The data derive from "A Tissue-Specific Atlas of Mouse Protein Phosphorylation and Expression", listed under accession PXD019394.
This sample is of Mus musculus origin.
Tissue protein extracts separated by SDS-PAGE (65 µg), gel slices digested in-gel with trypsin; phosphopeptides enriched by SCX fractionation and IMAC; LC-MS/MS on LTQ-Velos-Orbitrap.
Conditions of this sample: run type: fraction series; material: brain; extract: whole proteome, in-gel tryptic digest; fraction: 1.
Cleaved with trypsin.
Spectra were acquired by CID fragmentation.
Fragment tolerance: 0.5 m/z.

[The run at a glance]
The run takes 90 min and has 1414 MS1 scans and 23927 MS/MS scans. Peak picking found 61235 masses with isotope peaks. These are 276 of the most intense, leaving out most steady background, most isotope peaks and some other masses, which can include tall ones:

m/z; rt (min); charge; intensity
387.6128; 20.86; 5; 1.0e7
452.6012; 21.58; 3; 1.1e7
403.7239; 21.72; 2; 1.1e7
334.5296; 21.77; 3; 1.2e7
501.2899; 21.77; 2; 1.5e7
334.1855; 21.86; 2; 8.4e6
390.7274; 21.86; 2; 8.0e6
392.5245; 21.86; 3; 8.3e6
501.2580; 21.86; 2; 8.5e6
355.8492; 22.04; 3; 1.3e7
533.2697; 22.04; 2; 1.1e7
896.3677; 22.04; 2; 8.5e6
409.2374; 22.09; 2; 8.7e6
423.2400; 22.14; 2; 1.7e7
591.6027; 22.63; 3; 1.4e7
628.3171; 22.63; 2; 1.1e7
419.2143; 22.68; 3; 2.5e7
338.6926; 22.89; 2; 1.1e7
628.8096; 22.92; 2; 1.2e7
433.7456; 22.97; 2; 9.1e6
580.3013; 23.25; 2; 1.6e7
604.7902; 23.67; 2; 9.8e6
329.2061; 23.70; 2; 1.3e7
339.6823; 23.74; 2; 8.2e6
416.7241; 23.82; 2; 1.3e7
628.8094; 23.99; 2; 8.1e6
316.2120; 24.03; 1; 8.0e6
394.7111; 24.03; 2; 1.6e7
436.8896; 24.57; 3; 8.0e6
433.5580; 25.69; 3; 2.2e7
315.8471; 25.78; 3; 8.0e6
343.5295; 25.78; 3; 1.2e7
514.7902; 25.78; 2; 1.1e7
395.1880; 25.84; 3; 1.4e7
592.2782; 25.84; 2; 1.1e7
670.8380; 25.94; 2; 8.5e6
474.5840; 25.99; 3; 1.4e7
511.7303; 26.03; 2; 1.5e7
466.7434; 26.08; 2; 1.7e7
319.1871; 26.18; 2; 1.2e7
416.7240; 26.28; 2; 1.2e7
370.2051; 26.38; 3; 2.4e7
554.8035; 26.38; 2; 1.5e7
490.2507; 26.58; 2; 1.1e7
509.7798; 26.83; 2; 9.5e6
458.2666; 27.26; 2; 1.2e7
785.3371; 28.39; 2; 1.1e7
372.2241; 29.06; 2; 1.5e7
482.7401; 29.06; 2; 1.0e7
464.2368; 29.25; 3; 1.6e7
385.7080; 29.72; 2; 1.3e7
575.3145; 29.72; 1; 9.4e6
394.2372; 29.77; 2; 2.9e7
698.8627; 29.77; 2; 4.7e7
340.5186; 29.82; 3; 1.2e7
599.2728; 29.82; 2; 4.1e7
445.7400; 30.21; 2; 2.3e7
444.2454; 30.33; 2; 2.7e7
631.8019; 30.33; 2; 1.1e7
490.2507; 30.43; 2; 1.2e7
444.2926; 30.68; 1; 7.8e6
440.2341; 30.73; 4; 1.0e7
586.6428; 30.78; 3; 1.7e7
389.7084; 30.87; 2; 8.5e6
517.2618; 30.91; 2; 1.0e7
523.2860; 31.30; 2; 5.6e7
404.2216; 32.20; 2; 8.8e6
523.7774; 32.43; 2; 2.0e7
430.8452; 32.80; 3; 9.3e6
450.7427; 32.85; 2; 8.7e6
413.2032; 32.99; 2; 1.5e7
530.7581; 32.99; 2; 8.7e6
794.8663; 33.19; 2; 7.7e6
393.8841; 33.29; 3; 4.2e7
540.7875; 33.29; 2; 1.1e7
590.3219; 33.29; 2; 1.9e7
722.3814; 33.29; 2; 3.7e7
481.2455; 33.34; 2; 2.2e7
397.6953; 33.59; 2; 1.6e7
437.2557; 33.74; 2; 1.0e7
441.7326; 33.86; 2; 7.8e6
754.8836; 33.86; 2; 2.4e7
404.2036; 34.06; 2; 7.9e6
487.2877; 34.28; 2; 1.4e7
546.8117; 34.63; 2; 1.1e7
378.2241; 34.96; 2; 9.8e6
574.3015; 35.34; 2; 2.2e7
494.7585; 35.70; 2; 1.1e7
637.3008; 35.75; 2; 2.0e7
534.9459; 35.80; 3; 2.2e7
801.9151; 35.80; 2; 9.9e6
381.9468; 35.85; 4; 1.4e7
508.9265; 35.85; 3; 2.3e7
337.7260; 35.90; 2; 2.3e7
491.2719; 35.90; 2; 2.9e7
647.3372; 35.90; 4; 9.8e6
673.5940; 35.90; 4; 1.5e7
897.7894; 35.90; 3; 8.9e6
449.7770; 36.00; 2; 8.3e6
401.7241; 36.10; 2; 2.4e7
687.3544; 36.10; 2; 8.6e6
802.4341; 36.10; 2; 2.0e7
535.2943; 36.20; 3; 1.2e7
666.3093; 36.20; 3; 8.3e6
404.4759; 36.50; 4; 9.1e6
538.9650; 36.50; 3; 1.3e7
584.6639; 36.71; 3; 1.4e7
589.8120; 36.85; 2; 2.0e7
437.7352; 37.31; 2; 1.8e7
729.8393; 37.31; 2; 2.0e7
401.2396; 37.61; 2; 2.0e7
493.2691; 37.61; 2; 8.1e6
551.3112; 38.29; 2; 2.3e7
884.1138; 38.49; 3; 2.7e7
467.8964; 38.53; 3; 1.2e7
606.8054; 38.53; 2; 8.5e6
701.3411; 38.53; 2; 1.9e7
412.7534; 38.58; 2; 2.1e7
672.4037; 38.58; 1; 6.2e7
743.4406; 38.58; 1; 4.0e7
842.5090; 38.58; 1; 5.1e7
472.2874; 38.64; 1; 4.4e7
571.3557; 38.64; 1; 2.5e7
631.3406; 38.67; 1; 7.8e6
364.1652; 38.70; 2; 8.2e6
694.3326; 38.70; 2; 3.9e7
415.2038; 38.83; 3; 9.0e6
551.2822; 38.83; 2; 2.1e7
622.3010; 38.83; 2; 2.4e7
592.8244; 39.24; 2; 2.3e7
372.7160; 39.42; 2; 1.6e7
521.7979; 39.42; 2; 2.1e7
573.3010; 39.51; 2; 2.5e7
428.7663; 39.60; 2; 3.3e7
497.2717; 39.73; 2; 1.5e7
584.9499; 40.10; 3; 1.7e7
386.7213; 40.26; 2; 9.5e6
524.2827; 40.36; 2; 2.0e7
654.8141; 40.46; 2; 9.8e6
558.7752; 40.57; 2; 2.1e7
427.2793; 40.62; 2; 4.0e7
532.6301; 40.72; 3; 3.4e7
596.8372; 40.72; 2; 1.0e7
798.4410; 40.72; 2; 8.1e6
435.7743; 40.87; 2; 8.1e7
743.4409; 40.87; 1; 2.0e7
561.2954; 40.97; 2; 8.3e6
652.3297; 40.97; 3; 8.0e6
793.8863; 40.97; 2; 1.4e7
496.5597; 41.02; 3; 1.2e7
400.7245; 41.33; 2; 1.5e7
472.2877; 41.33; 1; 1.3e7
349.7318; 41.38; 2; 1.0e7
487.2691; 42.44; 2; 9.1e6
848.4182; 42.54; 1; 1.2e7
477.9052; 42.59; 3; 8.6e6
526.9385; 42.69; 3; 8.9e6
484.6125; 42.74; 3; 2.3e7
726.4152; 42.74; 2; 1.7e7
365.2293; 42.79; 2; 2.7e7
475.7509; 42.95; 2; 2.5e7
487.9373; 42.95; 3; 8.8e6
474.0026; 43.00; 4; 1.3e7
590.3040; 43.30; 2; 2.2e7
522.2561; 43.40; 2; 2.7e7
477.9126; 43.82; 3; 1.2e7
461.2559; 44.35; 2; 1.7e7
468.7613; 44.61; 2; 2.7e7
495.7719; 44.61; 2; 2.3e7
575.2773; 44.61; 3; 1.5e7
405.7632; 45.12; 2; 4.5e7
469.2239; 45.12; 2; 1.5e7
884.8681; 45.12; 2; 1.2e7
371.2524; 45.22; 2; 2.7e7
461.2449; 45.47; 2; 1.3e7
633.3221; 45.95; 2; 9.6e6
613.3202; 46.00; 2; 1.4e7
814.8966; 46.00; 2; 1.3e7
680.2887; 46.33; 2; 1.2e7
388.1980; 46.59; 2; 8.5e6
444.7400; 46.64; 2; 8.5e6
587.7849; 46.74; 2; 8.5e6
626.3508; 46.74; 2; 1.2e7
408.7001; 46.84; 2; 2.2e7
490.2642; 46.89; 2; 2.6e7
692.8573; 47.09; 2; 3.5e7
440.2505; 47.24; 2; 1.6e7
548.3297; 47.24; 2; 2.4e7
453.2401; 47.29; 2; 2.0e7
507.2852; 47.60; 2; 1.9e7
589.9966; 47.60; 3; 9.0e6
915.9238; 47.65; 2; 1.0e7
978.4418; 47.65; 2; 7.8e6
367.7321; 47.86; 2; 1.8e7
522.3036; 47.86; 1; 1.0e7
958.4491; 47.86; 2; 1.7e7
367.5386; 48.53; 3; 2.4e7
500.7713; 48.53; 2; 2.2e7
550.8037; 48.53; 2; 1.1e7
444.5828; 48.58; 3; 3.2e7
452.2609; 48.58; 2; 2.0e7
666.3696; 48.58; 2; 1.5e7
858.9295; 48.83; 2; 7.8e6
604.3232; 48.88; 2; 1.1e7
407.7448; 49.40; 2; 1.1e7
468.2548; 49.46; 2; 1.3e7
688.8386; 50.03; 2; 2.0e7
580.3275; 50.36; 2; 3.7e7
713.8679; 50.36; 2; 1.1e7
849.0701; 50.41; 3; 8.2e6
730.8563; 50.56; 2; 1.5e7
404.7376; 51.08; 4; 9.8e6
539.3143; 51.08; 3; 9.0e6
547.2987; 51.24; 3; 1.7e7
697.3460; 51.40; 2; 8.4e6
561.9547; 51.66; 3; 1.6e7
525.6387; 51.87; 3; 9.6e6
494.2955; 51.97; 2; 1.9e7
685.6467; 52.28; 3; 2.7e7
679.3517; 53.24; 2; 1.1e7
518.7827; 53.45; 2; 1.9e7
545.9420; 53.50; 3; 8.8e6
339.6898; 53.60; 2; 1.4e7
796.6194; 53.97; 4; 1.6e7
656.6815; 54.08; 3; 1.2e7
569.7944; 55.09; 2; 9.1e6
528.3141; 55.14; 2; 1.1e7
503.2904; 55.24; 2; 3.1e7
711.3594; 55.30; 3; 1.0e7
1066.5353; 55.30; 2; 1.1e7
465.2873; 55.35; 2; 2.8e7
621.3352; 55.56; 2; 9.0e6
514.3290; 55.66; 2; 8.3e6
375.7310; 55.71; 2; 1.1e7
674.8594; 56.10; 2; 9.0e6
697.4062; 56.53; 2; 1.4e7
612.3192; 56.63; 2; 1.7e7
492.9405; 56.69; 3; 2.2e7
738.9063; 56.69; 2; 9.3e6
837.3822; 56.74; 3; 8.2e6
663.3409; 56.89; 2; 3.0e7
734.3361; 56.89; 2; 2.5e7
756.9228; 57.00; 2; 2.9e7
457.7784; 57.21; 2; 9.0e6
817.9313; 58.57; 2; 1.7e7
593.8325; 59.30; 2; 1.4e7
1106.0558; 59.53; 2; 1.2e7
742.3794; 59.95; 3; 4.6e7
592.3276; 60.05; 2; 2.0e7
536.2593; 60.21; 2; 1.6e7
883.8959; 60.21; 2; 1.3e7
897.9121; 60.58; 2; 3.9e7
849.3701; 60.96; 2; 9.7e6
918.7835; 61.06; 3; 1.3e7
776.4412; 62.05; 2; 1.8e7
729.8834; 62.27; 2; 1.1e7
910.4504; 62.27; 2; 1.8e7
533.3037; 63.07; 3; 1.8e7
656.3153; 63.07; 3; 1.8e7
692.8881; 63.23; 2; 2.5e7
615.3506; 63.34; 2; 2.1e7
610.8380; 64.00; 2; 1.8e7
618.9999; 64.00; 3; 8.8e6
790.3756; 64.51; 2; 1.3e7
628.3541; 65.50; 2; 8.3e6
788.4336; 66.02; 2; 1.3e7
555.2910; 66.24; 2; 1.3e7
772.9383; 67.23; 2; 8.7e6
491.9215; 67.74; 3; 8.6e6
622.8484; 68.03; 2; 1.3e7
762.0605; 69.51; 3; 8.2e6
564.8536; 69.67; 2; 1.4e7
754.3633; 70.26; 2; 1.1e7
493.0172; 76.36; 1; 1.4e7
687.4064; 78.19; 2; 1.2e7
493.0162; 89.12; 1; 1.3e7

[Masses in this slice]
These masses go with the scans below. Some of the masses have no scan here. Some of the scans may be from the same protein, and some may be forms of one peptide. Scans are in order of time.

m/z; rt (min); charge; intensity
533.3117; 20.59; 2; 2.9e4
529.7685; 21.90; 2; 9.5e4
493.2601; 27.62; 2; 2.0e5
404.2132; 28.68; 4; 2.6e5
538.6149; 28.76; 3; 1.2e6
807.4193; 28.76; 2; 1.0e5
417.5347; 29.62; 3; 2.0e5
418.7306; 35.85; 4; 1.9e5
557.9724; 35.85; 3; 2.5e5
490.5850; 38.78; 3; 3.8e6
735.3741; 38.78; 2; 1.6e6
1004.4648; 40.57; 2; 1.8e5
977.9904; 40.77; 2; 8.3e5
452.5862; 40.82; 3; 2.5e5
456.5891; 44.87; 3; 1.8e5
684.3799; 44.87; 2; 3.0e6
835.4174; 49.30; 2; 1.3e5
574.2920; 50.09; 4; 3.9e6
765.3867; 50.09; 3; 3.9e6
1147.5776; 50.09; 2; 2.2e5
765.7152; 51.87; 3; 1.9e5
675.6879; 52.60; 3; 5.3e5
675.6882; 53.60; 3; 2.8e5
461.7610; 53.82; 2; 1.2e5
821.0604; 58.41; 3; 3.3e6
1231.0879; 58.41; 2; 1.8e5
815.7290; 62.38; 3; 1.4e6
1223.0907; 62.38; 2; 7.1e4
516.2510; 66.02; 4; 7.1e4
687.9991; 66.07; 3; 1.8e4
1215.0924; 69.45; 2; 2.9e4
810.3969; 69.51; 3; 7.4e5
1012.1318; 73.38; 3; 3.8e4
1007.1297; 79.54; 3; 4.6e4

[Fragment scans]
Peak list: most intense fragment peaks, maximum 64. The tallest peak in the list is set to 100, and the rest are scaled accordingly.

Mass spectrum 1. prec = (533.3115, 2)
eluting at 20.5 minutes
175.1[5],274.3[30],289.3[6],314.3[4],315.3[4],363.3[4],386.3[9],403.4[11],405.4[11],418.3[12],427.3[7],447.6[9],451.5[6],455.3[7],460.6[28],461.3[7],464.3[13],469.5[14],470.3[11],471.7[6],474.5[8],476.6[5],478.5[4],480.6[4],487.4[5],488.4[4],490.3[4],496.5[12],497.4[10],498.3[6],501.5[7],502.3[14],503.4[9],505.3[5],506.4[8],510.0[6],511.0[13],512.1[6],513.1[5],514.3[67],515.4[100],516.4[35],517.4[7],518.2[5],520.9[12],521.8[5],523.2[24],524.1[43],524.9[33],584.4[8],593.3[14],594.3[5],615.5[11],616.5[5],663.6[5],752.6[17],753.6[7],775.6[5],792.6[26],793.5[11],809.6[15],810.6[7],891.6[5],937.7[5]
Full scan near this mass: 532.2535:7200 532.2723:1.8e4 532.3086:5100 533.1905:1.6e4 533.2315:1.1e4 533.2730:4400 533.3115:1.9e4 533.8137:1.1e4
Best candidate: unknown

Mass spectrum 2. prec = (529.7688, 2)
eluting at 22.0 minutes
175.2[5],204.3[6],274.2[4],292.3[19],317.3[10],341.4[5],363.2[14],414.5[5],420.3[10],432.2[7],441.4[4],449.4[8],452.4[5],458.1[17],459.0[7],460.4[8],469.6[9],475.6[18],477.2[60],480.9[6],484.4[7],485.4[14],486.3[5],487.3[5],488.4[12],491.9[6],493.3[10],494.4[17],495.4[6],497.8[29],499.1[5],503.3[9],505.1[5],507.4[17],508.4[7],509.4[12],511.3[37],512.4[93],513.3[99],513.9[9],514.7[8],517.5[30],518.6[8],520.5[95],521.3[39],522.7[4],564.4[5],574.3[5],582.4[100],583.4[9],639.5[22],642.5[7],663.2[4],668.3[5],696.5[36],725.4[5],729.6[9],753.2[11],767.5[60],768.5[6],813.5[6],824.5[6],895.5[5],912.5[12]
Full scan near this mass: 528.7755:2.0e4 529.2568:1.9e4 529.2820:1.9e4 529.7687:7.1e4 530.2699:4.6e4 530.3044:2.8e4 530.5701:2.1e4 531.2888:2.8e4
Best candidate: [Carbamidomethyl]-SM[Oxidation]ANPPAAVK
Reliability: highly likely, 85%
From: Cytoplasmic dynein 1 heavy chain 1 (Dync1h1, Q9JHU4)
Peak annotations: b2-H2O = 274.2 | b2 = 292.3 | y3 = 317.3 | b3 = 363.2 | y9^2 = 458.1 | b4-NH3 = 460.4 | b4 = 477.2 | y5 = 485.4 | y5 13C = 486.3 | p-H2O^2 = 520.5 | b5 = 574.3 | y6 = 582.4 | y6 13C = 583.4 | y7 = 696.5 | b7-NH3 = 725.4 | y8 = 767.5 | y8 13C = 768.5 | b8 = 813.5 | b9-NH3 = 895.5 | b9 = 912.5

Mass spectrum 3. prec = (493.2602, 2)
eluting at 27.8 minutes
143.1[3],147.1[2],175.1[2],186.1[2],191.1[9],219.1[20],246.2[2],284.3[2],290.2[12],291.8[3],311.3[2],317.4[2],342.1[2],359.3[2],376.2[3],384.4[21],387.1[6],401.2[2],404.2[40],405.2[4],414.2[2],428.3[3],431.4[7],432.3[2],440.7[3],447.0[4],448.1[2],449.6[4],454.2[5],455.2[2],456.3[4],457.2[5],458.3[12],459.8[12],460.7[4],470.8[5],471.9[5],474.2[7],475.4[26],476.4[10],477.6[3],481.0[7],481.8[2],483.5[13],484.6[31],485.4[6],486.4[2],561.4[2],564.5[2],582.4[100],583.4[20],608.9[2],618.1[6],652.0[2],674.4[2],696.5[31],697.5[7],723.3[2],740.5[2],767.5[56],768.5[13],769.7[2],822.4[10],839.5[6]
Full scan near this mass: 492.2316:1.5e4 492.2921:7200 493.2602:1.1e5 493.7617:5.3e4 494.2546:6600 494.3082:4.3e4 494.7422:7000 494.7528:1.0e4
Compared with scan 2, the neutral mass is about 73.02 Da lighter. Recurring here: scan 2's y6, y7 and y8. Moved by the same mass: that scan's b2 to 219.1, b3 to 290.2, b4 to 404.2, b8 to 740.5, b9 to 839.5.
Best candidate: SMANPPAAVK
Reliability: almost certain, 99%
From: Cytoplasmic dynein 1 heavy chain 1 (Dync1h1, Q9JHU4)
Peak annotations: y1 = 147.1 | a2 = 191.1 | b2 = 219.1 | y2 = 246.2 | b3 = 290.2 | y6^2 = 291.8 | a4 = 376.2 | y8^2 = 384.4 | b4-NH3 = 387.1 | b4 = 404.2 | b4 13C = 405.2 | p-H2O^2 = 484.6 | y6-H2O = 564.5 | y6 = 582.4 | y6 13C = 583.4 | y7 = 696.5 | y7 13C = 697.5 | b8-NH3 = 723.3 | b8 = 740.5 | y8 = 767.5 | y8 13C = 768.5 | b9-NH3 = 822.4 | b9 = 839.5

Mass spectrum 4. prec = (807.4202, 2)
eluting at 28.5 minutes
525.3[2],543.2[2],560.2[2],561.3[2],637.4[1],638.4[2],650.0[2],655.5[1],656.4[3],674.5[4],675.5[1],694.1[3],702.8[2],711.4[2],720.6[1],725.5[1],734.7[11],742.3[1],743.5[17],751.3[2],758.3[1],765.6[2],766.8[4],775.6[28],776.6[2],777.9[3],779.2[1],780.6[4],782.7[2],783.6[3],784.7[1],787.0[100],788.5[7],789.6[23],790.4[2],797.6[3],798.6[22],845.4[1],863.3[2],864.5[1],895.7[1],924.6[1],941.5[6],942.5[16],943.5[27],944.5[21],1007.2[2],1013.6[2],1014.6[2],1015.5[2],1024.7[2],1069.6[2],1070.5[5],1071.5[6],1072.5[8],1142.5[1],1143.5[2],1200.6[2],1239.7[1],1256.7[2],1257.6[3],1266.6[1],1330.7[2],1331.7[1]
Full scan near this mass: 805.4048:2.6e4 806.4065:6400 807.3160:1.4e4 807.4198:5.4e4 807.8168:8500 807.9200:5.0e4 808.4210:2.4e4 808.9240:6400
Best candidate: KVM[Oxidation]SQEIQEQLHK
Reliability: almost certain, 99%
From: Cytoplasmic dynein 1 heavy chain 1 (Dync1h1, Q9JHU4)
Peak annotations: y4 = 525.3 | y11^2 = 694.1 | b12^2 or y12-H2O^2 = 734.7 | y12^2 = 743.5 | p-H2O^2 = 798.6 | b8-H2O = 942.5 | b8-NH3 = 943.5 | b9-H2O = 1071.5 | b9-NH3 = 1072.5

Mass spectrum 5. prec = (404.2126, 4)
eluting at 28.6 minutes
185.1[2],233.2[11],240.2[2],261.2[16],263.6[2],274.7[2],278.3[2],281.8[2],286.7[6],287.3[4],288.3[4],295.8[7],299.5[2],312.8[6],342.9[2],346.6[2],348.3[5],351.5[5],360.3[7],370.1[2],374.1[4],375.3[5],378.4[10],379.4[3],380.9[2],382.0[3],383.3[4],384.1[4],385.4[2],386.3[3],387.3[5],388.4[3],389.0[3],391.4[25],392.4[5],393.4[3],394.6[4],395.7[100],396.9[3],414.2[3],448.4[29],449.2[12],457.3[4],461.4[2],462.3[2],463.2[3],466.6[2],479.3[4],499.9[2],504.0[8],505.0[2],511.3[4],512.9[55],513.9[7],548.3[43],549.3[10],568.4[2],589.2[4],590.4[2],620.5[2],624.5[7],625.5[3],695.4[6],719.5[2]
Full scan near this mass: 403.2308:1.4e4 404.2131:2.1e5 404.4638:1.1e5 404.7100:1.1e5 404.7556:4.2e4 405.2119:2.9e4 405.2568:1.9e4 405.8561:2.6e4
Best candidate: KVM[Oxidation]SQEIQEQLHK
Reliability: highly likely, 90%
From: Cytoplasmic dynein 1 heavy chain 1 (Dync1h1, Q9JHU4)
Peak annotations: b3 = 375.3 | y6^2 = 391.4 | y7^2 = 448.4 | b4 = 462.3 | y8-H2O^2 = 504.0 | y8^2 = 512.9

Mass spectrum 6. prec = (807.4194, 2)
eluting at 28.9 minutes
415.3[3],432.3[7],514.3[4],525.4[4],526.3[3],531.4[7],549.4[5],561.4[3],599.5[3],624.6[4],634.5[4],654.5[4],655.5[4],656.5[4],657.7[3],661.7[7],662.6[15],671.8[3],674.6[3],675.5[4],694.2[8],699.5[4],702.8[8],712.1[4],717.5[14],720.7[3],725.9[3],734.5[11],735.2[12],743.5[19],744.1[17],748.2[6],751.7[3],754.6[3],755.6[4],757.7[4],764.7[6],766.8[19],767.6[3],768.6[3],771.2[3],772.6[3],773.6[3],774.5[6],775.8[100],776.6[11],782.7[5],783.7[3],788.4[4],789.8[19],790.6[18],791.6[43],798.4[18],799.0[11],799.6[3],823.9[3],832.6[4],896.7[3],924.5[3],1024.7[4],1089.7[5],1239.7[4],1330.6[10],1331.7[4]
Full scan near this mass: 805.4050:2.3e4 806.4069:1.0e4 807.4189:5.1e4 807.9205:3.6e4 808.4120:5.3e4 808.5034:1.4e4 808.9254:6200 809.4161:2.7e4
Best candidate: KVM[Oxidation]SQEIQEQLHK
Reliability: almost certain, 99%
From: Cytoplasmic dynein 1 heavy chain 1 (Dync1h1, Q9JHU4)
Peak annotations: y4 = 525.4 | y5 = 654.5 | b12^2 or y12-H2O^2 = 734.5 | y12^2 = 743.5 | p-H2O^2 = 798.4 | b7 = 832.6 | y8 = 1024.7 | b9 = 1089.7 | y10 = 1239.7 | b11 = 1330.6 | b11 13C = 1331.7

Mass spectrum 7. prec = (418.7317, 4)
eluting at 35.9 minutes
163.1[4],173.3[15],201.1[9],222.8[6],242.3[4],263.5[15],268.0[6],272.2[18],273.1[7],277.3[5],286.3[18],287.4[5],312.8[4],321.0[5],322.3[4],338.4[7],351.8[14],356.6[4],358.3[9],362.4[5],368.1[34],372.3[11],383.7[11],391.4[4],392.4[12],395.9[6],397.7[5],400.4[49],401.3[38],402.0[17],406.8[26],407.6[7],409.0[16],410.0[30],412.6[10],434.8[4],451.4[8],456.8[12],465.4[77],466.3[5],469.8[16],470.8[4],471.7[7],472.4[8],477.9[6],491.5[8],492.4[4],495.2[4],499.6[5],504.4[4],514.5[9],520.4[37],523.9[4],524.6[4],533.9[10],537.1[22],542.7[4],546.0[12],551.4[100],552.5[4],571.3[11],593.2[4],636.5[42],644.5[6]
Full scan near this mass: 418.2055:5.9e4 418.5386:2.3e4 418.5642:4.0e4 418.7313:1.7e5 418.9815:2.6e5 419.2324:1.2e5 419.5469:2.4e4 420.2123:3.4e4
Best candidate: IKETVD[Carbamidomethyl]QVEELRR
Reliability: highly likely, 90%
From: Cytoplasmic dynein 1 heavy chain 1 (Dync1h1, Q9JHU4)
Peak annotations: b5^2 = 286.3 | y5^2 = 351.8 | y8^3 = 368.1 | b6^2 = 372.3 | y7^2 = 465.4 | b4 = 472.4 | y12^3 = 520.4 | y8^2 = 551.4 | b5 = 571.3

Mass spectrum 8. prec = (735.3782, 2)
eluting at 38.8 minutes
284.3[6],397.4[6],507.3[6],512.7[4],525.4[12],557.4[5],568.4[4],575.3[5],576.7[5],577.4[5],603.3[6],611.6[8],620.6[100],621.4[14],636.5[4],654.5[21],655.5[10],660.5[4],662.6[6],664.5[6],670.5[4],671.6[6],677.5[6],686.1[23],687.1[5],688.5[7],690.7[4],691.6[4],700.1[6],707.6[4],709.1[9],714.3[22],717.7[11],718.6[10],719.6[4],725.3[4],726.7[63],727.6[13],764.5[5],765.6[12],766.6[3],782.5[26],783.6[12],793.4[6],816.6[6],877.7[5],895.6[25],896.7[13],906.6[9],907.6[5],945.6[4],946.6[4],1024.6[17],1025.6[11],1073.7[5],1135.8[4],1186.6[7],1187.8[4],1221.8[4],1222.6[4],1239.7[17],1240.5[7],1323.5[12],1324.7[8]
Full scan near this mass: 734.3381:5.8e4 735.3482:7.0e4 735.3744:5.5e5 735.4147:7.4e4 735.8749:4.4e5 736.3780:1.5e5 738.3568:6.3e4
Relative to scan 6, this peptide measures about 144.08 Da lighter. Recurring here: that scan's y4, y5, y8 and y10. Shifted by that mass: that scan's b7 to 688.5 (b6 here), b9 to 945.6 (b8 here), b11 to 1186.6 (b10 here).
Best candidate: VMSQEIQEQLHK
Reliability: highly likely, 90%
From: Cytoplasmic dynein 1 heavy chain 1 (Dync1h1, Q9JHU4)
Peak annotations: y2 = 284.3 | y3 = 397.4 | y4-H2O = 507.3 | y4 = 525.4 | b5-H2O = 557.4 | b5 = 575.3 | y10-H2O^2 = 611.6 | y10^2 = 620.6 | y5-H2O = 636.5 | y5 = 654.5 | y5 13C = 655.5 | a6 = 660.5 | y11^2 = 686.1 | b6 = 688.5 | p-H2O^2 = 726.7 | y6-H2O = 764.5 | y6 = 782.5 | y6 13C = 783.6 | b7 = 816.6 | y7 = 895.6 | y7 13C = 896.7 | b8 = 945.6 | y8 = 1024.6 | y8 13C = 1025.6 | b10 = 1186.6 | b10 13C = 1187.8 | y10-NH3 = 1222.6 | y10 = 1239.7 | y10 13C = 1240.5

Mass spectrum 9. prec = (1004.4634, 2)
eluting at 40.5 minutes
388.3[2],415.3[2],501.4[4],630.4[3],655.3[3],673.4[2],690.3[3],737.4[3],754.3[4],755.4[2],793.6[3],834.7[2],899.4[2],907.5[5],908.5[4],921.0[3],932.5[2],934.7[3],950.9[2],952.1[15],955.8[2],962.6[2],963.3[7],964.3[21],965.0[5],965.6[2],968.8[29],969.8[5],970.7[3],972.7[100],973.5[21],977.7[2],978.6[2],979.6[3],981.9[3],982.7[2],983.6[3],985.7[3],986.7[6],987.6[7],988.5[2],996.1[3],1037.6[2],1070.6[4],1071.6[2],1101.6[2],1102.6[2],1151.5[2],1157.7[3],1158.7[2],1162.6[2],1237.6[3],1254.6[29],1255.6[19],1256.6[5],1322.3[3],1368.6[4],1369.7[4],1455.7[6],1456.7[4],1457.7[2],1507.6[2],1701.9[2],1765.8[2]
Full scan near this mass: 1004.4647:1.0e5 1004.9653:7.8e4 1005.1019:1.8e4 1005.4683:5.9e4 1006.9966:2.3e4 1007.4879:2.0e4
Best candidate: KNYM[Oxidation]SNPSYNYEIVNR
Reliability: almost certain, 99%
From: Cytoplasmic dynein 1 heavy chain 1 (Dync1h1, Q9JHU4)
Peak annotations: y4 = 501.4 | y5 = 630.4 | b6-NH3 = 737.4 | b6 = 754.3 | b6 13C = 755.4 | y7 = 907.5 | y8 = 1070.6 | y8 13C = 1071.6 | b9 = 1101.6 | y9 = 1157.7 | y9 13C = 1158.7 | y10-NH3 = 1237.6 | y10 = 1254.6 | y10 13C = 1255.6 | y11 = 1368.6 | y11 13C = 1369.7 | y12 = 1455.7 | y12 13C = 1456.7 | b12 = 1507.6 | b14-H2O = 1701.9 | y14 = 1765.8

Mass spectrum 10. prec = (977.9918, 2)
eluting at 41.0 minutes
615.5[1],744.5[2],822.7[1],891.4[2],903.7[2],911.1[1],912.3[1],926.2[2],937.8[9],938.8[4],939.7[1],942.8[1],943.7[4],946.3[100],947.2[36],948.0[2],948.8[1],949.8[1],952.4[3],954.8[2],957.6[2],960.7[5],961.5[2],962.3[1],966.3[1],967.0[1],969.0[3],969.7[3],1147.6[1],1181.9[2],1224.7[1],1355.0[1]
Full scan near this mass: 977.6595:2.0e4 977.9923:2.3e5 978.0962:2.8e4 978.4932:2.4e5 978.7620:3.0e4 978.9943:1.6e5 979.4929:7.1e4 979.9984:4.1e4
Best candidate: RSELEEQQM[Oxidation]HLNVGLR
Reliability: highly likely, 90%
From: Cytoplasmic dynein 1 heavy chain 1 (Dync1h1, Q9JHU4)
Peak annotations: p-H2O^2 = 969.0

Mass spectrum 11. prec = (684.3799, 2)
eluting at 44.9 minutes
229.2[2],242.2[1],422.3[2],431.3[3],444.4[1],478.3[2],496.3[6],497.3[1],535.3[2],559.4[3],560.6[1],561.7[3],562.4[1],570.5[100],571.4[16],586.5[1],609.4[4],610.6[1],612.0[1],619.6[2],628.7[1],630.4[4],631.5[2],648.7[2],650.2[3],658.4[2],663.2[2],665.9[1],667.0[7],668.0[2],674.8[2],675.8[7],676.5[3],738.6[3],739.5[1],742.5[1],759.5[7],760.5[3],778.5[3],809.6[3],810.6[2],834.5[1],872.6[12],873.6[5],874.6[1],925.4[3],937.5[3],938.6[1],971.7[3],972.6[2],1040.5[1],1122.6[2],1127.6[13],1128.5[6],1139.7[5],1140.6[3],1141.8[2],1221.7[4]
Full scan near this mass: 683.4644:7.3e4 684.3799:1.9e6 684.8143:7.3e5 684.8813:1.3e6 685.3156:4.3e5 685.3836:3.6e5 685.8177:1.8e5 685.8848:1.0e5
Best candidate: VEPAVIEAQNAVK
Reliability: almost certain, 99%
From: Cytoplasmic dynein 1 heavy chain 1 (Dync1h1, Q9JHU4)
Peak annotations: y4 = 431.3 | b5 = 496.3 | b5 13C = 497.3 | y5 = 559.4 | y11^2 = 570.5 | b6 = 609.4 | y6 = 630.4 | y6 13C = 631.5 | b7 = 738.6 | b7 13C = 739.5 | y7 = 759.5 | y7 13C = 760.5 | b8 = 809.6 | y8 = 872.6 | y8 13C = 873.6 | b9 = 937.5 | b9 13C = 938.6 | y9 = 971.7 | y9 13C = 972.6 | b11 = 1122.6 | y11 = 1139.7 | y11 13C = 1140.6 | b12 = 1221.7

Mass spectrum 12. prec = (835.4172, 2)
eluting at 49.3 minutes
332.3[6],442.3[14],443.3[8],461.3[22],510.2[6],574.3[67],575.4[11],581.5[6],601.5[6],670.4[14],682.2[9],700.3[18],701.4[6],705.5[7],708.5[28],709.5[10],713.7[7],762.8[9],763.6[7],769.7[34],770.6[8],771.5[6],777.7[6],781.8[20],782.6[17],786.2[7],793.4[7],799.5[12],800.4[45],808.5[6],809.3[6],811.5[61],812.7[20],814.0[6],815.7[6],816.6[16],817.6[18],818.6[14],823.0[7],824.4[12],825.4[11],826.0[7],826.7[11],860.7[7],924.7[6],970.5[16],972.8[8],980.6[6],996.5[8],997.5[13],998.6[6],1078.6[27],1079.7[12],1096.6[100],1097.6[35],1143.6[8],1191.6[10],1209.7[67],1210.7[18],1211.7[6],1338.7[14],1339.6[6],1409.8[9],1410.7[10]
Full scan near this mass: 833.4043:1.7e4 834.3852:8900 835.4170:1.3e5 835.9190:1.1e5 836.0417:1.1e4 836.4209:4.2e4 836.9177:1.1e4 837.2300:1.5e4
Best candidate: EDLDKVEPAVIEAQN
Reliability: almost certain, 99%
From: Cytoplasmic dynein 1 heavy chain 1 (Dync1h1, Q9JHU4)
Peak annotations: y3 = 332.3 | y4 = 461.3 | y5 = 574.3 | y5 13C = 575.4 | b5 = 601.5 | b6 = 700.3 | b6 13C = 701.4 | b14^2 = 769.7 | y8-NH3 = 824.4 | p-H2O^2 = 826.7 | y9 = 970.5 | b9-NH3 = 980.6 | b9 = 997.5 | b9 13C = 998.6 | b10-H2O = 1078.6 | b10-H2O 13C = 1079.7 | b10 = 1096.6 | b10 13C = 1097.6 | b11-H2O = 1191.6 | b11 = 1209.7 | b11 13C = 1210.7 | b12 = 1338.7 | b12 13C = 1339.6 | b13 = 1409.8 | b13 13C = 1410.7

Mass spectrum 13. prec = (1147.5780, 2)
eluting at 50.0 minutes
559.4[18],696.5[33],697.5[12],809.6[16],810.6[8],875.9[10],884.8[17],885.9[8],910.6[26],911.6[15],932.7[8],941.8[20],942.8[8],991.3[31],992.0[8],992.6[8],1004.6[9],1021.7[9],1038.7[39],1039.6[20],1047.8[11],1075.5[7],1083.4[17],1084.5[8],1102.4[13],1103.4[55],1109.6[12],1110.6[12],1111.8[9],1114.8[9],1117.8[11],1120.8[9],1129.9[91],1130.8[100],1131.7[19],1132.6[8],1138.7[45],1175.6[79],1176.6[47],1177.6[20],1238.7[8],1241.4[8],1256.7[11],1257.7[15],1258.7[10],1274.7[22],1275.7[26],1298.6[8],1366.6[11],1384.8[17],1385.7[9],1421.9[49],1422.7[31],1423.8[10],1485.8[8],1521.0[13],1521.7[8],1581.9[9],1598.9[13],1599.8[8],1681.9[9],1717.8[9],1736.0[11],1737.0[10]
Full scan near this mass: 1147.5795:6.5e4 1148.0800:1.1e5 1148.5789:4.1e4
Best candidate: EAIVNSC[Carbamidomethyl]VFVHQTLHQANAR
Reliability: almost certain, 99%
From: Cytoplasmic dynein 1 heavy chain 1 (Dync1h1, Q9JHU4)
Peak annotations: y5 = 559.4 | y6 = 696.5 | y6 13C = 697.5 | y7 = 809.6 | y7 13C = 810.6 | y15^2 = 884.8 | y8 = 910.6 | y8 13C = 911.6 | b16^2 or y16-H2O^2 = 932.7 | y16^2 = 941.8 | y17^2 = 991.3 | a9 = 992.6 | y9-NH3 = 1021.7 | y9 = 1038.7 | y9 13C = 1039.6 | y18^2 = 1047.8 | y19^2 = 1083.4 | p-H2O^2 = 1138.7 | y10 = 1175.6 | y10 13C = 1176.6 | b11-H2O = 1238.7 | b11 = 1256.7 | y11-NH3 = 1257.7 | y11-NH3 13C = 1258.7 | y11 = 1274.7 | b12 = 1384.8 | b12 13C = 1385.7 | y12 = 1421.9 | y12 13C = 1422.7 | b13 = 1485.8 | y13 = 1521.0 | b14-NH3 = 1581.9 | b14 = 1598.9 | b14 13C = 1599.8 | b15 = 1736.0 | b15 13C = 1737.0

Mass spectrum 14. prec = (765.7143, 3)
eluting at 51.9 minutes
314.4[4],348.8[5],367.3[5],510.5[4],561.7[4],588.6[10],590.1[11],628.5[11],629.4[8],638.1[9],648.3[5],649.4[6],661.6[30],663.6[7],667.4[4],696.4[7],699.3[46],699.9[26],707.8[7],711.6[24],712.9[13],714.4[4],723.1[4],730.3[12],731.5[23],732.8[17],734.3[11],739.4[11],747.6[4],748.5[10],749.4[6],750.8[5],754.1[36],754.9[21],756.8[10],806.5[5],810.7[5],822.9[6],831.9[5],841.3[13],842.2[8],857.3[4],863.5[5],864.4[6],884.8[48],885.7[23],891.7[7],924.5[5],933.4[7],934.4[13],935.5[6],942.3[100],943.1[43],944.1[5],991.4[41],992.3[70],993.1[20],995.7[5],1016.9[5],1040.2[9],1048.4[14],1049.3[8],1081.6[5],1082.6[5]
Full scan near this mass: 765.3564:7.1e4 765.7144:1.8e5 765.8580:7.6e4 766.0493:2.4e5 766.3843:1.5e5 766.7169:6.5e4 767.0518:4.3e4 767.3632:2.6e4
Compared with scan 13, this peptide measures about 0.98 Da heavier. Recurring here: that scan's y6, y15^2, y16^2 and y17^2.
Best candidate: EAIVN[Deamidated]SC[Carbamidomethyl]VFVHQTLHQANAR
Reliability: about even, 50%
Could also be: EAIVNSC[Carbamidomethyl]VFVHQ[Deamidated]TLHQANAR (less likely, 30%); EAIVNSC[Carbamidomethyl]VFVHQTLHQAN[Deamidated]AR (less likely, 5%); EAIVNSC[Carbamidomethyl]VFVHQTLHQ[Deamidated]ANAR (less likely, 5%)
From: Cytoplasmic dynein 1 heavy chain 1 (Dync1h1, Q9JHU4)
Peak annotations under the best match: b3 = 314.4 | y10^2 = 588.6 | y15^3 = 590.1 | y16^3 = 628.5 | y11^2 = 638.1 | y17^3 = 661.6 | y6 = 696.4 | y18^3 = 699.3 | y12^2 = 711.6 | y14^2 = 841.3 | y15^2 = 884.8 | y16^2 = 942.3 | y17^2 = 991.4 | y18^2 = 1048.4

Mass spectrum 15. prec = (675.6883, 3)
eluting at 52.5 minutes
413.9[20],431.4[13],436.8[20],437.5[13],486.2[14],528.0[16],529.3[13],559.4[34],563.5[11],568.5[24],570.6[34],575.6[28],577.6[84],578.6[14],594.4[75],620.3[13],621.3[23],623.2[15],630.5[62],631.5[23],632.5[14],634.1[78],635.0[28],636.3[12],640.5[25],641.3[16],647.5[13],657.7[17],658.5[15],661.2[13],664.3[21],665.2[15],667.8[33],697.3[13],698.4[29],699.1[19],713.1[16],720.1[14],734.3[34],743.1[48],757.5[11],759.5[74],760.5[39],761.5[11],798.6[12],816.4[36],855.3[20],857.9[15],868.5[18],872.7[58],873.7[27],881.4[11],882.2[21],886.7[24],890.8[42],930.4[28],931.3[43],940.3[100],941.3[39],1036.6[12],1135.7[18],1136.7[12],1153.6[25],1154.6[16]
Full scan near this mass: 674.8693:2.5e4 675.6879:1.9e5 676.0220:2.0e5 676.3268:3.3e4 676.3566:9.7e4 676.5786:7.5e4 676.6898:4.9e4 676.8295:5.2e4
Best candidate: EDLD[Carbamidomethyl]KVEPAVIEAQNAVK
Reliability: less likely, 30%
Could also be: EDLDK[Carbamidomethyl]VEPAVIEAQNAVK (less likely, 15%); ED[Carbamidomethyl]LDKVEPAVIEAQNAVK (less likely, 10%); E[Carbamidomethyl]DLDKVEPAVIEAQNAVK (less likely, 10%)
From: Cytoplasmic dynein 1 heavy chain 1 (Dync1h1, Q9JHU4), if the peptide is right
Peak annotations under the best match: y4 = 431.4 | y8^2 = 436.8 | b9^2 = 528.0 | y5 = 559.4 | y11^2 = 570.6 | b10^2 = 577.6 | y16^3 = 594.4 | y6 = 630.5 | y6 13C = 631.5 | b11^2 = 634.1 | b12^2 = 698.4 | b13^2 = 734.3 | b6 = 757.5 | y7 = 759.5 | y7 13C = 760.5 | b15^2 = 855.3 | b7-H2O = 868.5 | y8 = 872.7 | y8 13C = 873.7 | b7 = 886.7 | b16^2 = 890.8 | b17-H2O^2 = 931.3 | b17^2 = 940.3 | b9-H2O = 1036.6 | b10-H2O = 1135.7 | b10-H2O 13C = 1136.7 | b10 = 1153.6 | b10 13C = 1154.6

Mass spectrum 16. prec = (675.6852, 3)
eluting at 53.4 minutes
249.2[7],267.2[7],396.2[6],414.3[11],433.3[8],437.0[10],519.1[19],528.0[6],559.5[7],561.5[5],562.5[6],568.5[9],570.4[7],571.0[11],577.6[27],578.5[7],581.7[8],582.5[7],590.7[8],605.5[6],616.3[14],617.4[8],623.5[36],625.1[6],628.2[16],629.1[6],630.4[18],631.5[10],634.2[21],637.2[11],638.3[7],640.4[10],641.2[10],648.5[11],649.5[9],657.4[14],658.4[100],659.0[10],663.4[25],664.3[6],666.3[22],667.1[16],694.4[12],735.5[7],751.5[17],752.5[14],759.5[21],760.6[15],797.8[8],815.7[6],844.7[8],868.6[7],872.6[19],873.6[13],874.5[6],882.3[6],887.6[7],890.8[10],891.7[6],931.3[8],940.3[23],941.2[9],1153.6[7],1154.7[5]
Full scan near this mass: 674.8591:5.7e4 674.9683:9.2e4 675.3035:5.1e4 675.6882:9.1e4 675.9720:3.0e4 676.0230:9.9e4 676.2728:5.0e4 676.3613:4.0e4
Best candidate: [Carbamidomethyl]-EDLDKVEPAVIEAQNAVK
Reliability: less likely, 35%
Could also be: EDLD[Carbamidomethyl]KVEPAVIEAQNAVK (less likely, 15%); ED[Carbamidomethyl]LDKVEPAVIEAQNAVK (less likely, 10%); E[Carbamidomethyl]DLDKVEPAVIEAQNAVK (less likely, 5%)
From: Cytoplasmic dynein 1 heavy chain 1 (Dync1h1, Q9JHU4), if the peptide is right
Peak annotations under the best match: y4-NH3 = 414.3 | y8^2 = 437.0 | b9-H2O^2 = 519.1 | b9^2 = 528.0 | y5 = 559.5 | y11-H2O^2 = 561.5 | b10-H2O^2 = 568.5 | y11^2 = 570.4 | b10^2 = 577.6 | b11-H2O^2 = 625.1 | y6 = 630.4 | b11^2 = 634.2 | b5-H2O = 640.4 | b5 = 658.4 | y7 = 759.5 | b7-H2O = 868.6 | y8 = 872.6 | y8 13C = 873.6 | b16^2 = 890.8 | b17-H2O^2 = 931.3 | b17^2 = 940.3 | b10 = 1153.6 | b10 13C = 1154.7

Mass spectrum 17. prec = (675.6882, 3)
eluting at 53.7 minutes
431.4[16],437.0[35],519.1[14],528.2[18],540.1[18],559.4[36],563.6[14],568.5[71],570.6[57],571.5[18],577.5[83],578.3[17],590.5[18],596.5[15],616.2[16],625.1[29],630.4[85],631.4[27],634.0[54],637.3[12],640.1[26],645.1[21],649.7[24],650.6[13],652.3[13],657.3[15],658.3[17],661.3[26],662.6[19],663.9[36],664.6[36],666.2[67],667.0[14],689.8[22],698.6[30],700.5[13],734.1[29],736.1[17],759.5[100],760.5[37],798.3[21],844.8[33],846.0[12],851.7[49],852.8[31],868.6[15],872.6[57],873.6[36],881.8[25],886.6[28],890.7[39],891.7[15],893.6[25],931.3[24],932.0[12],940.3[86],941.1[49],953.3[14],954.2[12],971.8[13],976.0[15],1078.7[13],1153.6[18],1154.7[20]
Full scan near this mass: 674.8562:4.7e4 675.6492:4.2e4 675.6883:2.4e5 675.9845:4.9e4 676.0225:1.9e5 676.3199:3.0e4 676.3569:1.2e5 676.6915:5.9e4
Best candidate: [Carbamidomethyl]-EDLDKVEPAVIEAQNAVK
Reliability: less likely, 15%
Could also be: EDLD[Carbamidomethyl]KVEPAVIEAQNAVK (less likely, 15%); ED[Carbamidomethyl]LDKVEPAVIEAQNAVK (less likely, 15%); E[Carbamidomethyl]DLDKVEPAVIEAQNAVK (less likely, 10%)
From: Cytoplasmic dynein 1 heavy chain 1 (Dync1h1, Q9JHU4), if the peptide is right
Peak annotations under the best match: y4 = 431.4 | y8^2 = 437.0 | b9^2 = 528.2 | y5 = 559.4 | b10-H2O^2 = 568.5 | y11^2 = 570.6 | b10^2 = 577.5 | b11-H2O^2 = 625.1 | y6 = 630.4 | y6 13C = 631.4 | b11^2 = 634.0 | b12^2 = 698.6 | b13^2 = 734.1 | y7 = 759.5 | y7 13C = 760.5 | b14^2 = 798.3 | y8 = 872.6 | y8 13C = 873.6 | b7 = 886.6 | b16^2 = 890.7 | b17^2 = 940.3 | y9 = 971.8 | b10 = 1153.6

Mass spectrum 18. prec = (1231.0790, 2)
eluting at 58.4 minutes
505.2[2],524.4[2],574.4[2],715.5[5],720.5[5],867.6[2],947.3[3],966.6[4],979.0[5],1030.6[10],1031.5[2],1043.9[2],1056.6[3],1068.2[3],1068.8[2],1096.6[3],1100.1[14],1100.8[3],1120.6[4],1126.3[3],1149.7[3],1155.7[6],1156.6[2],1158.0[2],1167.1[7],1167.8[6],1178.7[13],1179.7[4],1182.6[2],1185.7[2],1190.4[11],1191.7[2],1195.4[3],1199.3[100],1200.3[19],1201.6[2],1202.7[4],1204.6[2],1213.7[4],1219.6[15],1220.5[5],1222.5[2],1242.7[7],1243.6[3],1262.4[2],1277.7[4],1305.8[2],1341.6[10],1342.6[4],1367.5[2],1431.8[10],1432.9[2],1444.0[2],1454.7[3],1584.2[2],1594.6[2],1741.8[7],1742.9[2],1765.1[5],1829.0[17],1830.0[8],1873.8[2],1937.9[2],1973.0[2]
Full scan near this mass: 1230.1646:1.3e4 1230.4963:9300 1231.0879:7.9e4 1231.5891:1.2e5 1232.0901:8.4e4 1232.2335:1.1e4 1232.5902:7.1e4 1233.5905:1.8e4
Best candidate: M[Oxidation]DLEKPNYIVPDYM[Oxidation]PVVYDK
Reliability: highly likely, 90%
From: Cytoplasmic dynein 1 heavy chain 1 (Dync1h1, Q9JHU4)
Peak annotations: b4 = 505.2 | y4 = 524.4 | y6 = 720.5 | y8 = 1030.6 | y8 13C = 1031.5 | y18^2 = 1100.1 | b9 = 1120.6 | b10-H2O = 1201.6 | b10-NH3 = 1202.7 | b10 = 1219.6 | b10 13C = 1220.5 | y10 = 1242.7 | y10 13C = 1243.6 | y11 = 1341.6 | y11 13C = 1342.6 | b12 = 1431.8 | b12 13C = 1432.9 | y12 = 1454.7 | b14 = 1741.8 | b14 13C = 1742.9 | y15 = 1829.0 | y15 13C = 1830.0

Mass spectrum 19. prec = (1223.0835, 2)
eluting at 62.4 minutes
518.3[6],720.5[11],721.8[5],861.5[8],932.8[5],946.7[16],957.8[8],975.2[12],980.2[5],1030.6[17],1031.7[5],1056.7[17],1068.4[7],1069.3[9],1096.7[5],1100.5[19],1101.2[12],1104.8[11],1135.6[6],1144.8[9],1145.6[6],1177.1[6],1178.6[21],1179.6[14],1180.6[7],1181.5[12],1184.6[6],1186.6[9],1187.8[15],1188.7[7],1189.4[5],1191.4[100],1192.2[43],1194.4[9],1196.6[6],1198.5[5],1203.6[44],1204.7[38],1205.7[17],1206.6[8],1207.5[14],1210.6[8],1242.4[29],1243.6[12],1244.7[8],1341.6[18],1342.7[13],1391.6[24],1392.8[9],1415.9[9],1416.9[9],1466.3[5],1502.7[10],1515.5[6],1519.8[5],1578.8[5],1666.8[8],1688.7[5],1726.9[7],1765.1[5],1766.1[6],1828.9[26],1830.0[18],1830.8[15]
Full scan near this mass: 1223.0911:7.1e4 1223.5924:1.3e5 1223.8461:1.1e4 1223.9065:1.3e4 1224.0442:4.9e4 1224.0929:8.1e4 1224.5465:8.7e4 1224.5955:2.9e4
Against scan 18, the neutral mass is about 15.99 Da lighter. Recurring here: that scan's y6, y8, y10, y11, y15 and y18^2. Shifted by that mass: scan 18's b9 to 1104.8, b10 to 1203.6, b12 to 1415.9.
Best candidate: MDLEKPNYIVPDYM[Oxidation]PVVYDK
Reliability: highly likely, 90%
From: Cytoplasmic dynein 1 heavy chain 1 (Dync1h1, Q9JHU4)
Peak annotations: y6 = 720.5 | y8 = 1030.6 | y8 13C = 1031.7 | y18^2 = 1100.5 | b9 = 1104.8 | b10-NH3 = 1186.6 | b10 = 1203.6 | b10 13C = 1204.7 | y10 = 1242.4 | y10 13C = 1243.6 | y11 = 1341.6 | y11 13C = 1342.7 | b12 = 1415.9 | b12 13C = 1416.9 | b13 = 1578.8 | y15 = 1828.9 | y15 13C = 1830.0

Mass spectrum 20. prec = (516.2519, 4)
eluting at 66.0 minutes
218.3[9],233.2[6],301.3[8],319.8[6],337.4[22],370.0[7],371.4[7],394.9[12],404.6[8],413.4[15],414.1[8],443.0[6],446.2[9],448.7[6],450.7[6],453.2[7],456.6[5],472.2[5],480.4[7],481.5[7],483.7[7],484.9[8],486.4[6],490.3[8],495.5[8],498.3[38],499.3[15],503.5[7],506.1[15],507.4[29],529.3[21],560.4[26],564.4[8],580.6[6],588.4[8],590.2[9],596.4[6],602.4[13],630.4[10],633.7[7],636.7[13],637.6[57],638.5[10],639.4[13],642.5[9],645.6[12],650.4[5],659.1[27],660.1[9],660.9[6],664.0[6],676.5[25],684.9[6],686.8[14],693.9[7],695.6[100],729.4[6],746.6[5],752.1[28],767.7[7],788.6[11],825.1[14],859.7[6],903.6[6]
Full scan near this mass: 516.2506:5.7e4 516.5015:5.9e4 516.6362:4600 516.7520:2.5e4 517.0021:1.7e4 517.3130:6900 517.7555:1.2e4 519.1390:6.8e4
Best candidate: HYLDFINHYAN[Deamidated]LFHEK
Reliability: highly likely, 95%
From: Cytoplasmic dynein 1 heavy chain 1 (Dync1h1, Q9JHU4)
Peak annotations: b2 = 301.3 | y5^2 = 337.4 | y6^2 = 394.9 | y3 = 413.4 | b4 = 529.3 | y4 = 560.4 | y9^2 = 580.6 | y14^3 = 588.4 | b9^2 = 602.4 | y10^2 = 637.6 | y15^3 = 642.5 | b5 = 676.5 | b11^2 = 695.6 | b12^2 = 752.1 | y12^2 = 767.7 | y6 = 788.6 | y13^2 = 825.1 | y7 = 859.7 | b7 = 903.6

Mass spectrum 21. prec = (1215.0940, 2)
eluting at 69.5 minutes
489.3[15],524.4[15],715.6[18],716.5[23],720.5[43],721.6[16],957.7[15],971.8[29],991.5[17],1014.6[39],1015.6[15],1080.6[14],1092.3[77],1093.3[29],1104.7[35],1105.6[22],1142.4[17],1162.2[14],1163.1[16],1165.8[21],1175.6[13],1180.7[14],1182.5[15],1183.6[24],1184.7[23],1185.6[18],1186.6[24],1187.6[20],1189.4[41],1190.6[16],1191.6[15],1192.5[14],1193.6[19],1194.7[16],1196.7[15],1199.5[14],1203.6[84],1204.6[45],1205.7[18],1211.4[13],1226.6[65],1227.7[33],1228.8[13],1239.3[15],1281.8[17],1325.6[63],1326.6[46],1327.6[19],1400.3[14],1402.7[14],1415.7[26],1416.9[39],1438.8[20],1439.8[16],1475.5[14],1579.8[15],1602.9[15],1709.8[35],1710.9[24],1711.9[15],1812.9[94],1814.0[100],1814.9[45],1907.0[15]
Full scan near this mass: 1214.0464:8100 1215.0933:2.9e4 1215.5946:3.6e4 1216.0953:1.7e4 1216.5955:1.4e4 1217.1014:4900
Relative to scan 19, the neutral mass is about 15.98 Da lighter. Shared peaks include that scan's b9, b10, b12 and y6. Moved by the same mass, divided by the ion's charge: that scan's y8 to 1014.6, y10 to 1226.6, y11 to 1325.6, y15 to 1812.9, y18^2 to 1092.3.
Best candidate: MDLEKPNYIVPDYMPVVYDK
Reliability: almost certain, 99%
From: Cytoplasmic dynein 1 heavy chain 1 (Dync1h1, Q9JHU4)
Peak annotations: b4 = 489.3 | y4 = 524.4 | y6 = 720.5 | y6 13C = 721.6 | b8 = 991.5 | y8 = 1014.6 | y8 13C = 1015.6 | y18^2 = 1092.3 | b9 = 1104.7 | b9 13C = 1105.6 | a10 = 1175.6 | b10-NH3 = 1186.6 | b10-NH3 13C = 1187.6 | b10 = 1203.6 | b10 13C = 1204.6 | y10 = 1226.6 | y10 13C = 1227.7 | y11 = 1325.6 | y11 13C = 1326.6 | b12 = 1415.7 | y12 = 1438.8 | y12 13C = 1439.8 | b14 = 1709.8 | b14 13C = 1710.9 | y15 = 1812.9 | y15 13C = 1814.0

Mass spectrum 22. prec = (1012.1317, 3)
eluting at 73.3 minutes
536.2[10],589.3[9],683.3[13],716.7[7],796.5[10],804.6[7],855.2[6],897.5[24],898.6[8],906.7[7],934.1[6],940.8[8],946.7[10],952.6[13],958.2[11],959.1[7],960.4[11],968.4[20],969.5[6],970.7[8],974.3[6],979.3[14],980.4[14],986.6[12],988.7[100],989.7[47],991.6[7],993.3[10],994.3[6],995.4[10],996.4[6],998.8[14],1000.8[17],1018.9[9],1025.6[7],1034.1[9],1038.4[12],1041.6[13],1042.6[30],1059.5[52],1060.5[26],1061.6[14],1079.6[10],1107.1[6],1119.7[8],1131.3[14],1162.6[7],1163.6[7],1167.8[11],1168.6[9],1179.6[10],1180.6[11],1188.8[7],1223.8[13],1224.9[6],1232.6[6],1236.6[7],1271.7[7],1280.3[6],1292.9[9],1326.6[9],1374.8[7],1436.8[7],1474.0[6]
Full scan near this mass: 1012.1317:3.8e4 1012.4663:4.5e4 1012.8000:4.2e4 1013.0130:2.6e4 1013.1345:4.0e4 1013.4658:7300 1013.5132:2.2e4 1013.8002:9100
Best candidate: M[Oxidation]NTLLANGEVPGLFEGDEYATLM[Oxidation]TQC[Carbamidomethyl]K
Reliability: almost certain, 99%
From: Cytoplasmic dynein 1 heavy chain 1 (Dync1h1, Q9JHU4)
Peak annotations: y4 = 536.2 | b5 = 589.3 | y5 = 683.3 | y12^2 = 716.7 | y6 = 796.5 | y14^2 = 855.2 | y7 = 897.5 | y7 13C = 898.6 | b18^2 = 952.6 | b9 = 960.4 | y8 = 968.4 | y8 13C = 969.5 | y17^2 = 988.7 | b19^2 = 1034.1 | y18^2 = 1038.4 | b10-H2O = 1041.6 | b10 = 1059.5 | b10 13C = 1060.5 | y20^2 or y9 = 1131.3 | b22-H2O^2 = 1167.8 | y22^2 = 1223.8 | y23^2 = 1280.3 | b13 = 1326.6

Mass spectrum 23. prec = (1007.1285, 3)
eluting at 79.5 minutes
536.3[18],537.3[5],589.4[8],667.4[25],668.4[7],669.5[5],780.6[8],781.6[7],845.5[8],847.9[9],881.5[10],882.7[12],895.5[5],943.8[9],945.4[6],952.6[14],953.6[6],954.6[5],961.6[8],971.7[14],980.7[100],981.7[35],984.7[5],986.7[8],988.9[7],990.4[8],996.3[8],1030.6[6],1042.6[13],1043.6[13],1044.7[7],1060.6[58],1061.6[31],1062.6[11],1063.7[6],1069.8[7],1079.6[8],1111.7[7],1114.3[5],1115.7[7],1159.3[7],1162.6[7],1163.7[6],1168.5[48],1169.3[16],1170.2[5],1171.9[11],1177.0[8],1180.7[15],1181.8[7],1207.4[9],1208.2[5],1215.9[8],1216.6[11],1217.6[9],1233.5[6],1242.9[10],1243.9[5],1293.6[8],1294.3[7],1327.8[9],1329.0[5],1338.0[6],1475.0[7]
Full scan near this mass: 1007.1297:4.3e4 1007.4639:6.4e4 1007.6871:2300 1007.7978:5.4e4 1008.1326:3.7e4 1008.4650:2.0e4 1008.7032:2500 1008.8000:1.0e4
Against scan 22, the neutral mass is about 15.01 Da lighter. Shared peaks include scan 22's b5 and y4. Moved by the same mass, divided by the ion's charge: that scan's y17^2 to 980.7.
Best candidate: M[Oxidation]NTLLAN[Deamidated]GEVPGLFEGDEYATLMTQC[Carbamidomethyl]K
Reliability: highly likely, 90%
From: Cytoplasmic dynein 1 heavy chain 1 (Dync1h1, Q9JHU4)
Peak annotations: y4 = 536.3 | y4 13C = 537.3 | b5 = 589.4 | y5 = 667.4 | y5 13C = 668.4 | y6 = 780.6 | y7 = 881.5 | y8 = 952.6 | y8 13C = 953.6 | b9 = 961.6 | y17-H2O^2 = 971.7 | y17^2 = 980.7 | b10-H2O = 1042.6 | b10 = 1060.6 | b10 13C = 1061.6 | b21-H2O^2 = 1111.7 | y9 = 1115.7 | b22-H2O^2 = 1168.5 | y21-H2O^2 = 1171.9 | y21^2 = 1180.7 | b23^2 = 1242.9 | b13 = 1327.8 | b13 13C = 1329.0

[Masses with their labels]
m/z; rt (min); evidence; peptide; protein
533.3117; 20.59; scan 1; unlabelled; -
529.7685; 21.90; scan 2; [Carbamidomethyl]-SM[Oxidation]ANPPAAVK; Dync1h1
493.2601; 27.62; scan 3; SMANPPAAVK; Dync1h1
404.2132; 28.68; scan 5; KVM[Oxidation]SQEIQEQLHK; Dync1h1
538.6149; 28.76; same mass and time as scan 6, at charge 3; KVM[Oxidation]SQEIQEQLHK; Dync1h1
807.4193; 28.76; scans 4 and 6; KVM[Oxidation]SQEIQEQLHK; Dync1h1
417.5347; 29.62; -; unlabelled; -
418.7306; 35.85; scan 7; IKETVD[Carbamidomethyl]QVEELRR; Dync1h1
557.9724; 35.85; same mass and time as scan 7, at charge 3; IKETVD[Carbamidomethyl]QVEELRR; Dync1h1
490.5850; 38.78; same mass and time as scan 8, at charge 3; VMSQEIQEQLHK; Dync1h1
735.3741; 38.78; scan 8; VMSQEIQEQLHK; Dync1h1
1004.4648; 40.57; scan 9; KNYM[Oxidation]SNPSYNYEIVNR; Dync1h1
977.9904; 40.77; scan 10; RSELEEQQM[Oxidation]HLNVGLR; Dync1h1
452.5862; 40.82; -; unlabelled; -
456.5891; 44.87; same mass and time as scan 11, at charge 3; VEPAVIEAQNAVK; Dync1h1
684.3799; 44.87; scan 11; VEPAVIEAQNAVK; Dync1h1
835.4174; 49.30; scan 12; EDLDKVEPAVIEAQN; Dync1h1
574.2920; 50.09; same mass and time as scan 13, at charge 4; EAIVNSC[Carbamidomethyl]VFVHQTLHQANAR; Dync1h1
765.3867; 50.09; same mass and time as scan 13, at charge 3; EAIVNSC[Carbamidomethyl]VFVHQTLHQANAR; Dync1h1
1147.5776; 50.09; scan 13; EAIVNSC[Carbamidomethyl]VFVHQTLHQANAR; Dync1h1
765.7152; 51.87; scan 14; EAIVN[Deamidated]SC[Carbamidomethyl]VFVHQTLHQANAR (site uncertain); Dync1h1
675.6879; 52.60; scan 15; EDLD[Carbamidomethyl]KVEPAVIEAQNAVK (only a guess); Dync1h1, if the peptide is right
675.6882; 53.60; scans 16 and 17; [Carbamidomethyl]-EDLDKVEPAVIEAQNAVK (only a guess); Dync1h1, if the peptide is right
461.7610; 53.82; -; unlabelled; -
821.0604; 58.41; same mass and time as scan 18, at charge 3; M[Oxidation]DLEKPNYIVPDYM[Oxidation]PVVYDK; Dync1h1
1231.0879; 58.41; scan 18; M[Oxidation]DLEKPNYIVPDYM[Oxidation]PVVYDK; Dync1h1
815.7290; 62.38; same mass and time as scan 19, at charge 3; MDLEKPNYIVPDYM[Oxidation]PVVYDK; Dync1h1
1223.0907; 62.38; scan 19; MDLEKPNYIVPDYM[Oxidation]PVVYDK; Dync1h1
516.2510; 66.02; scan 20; HYLDFINHYAN[Deamidated]LFHEK; Dync1h1
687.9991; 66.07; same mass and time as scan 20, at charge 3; HYLDFINHYAN[Deamidated]LFHEK; Dync1h1
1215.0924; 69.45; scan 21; MDLEKPNYIVPDYMPVVYDK; Dync1h1
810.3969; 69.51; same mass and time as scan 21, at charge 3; MDLEKPNYIVPDYMPVVYDK; Dync1h1
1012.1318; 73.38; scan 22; M[Oxidation]NTLLANGEVPGLFEGDEYATLM[Oxidation]TQC[Carbamidomethyl]K; Dync1h1
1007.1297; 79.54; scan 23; M[Oxidation]NTLLAN[Deamidated]GEVPGLFEGDEYATLMTQC[Carbamidomethyl]K; Dync1h1

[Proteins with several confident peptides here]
- Scans 2, 3, 4, 5, 6, 7, 8, 9, 10, 11, 12, 13, 14, 18, 19, 20, 21, 22 and 23: 12 peptides of Cytoplasmic dynein 1 heavy chain 1 (Dync1h1, Q9JHU4). These scans cover residues 3006-3032, 3111-3130, 3139-3158, 3173-3204, 3206-3218, 3252-3264, 3278-3295, 3307-3316 and 3367-3382 of its 4644 residues. Scans 15, 16 and 17 may belong here too.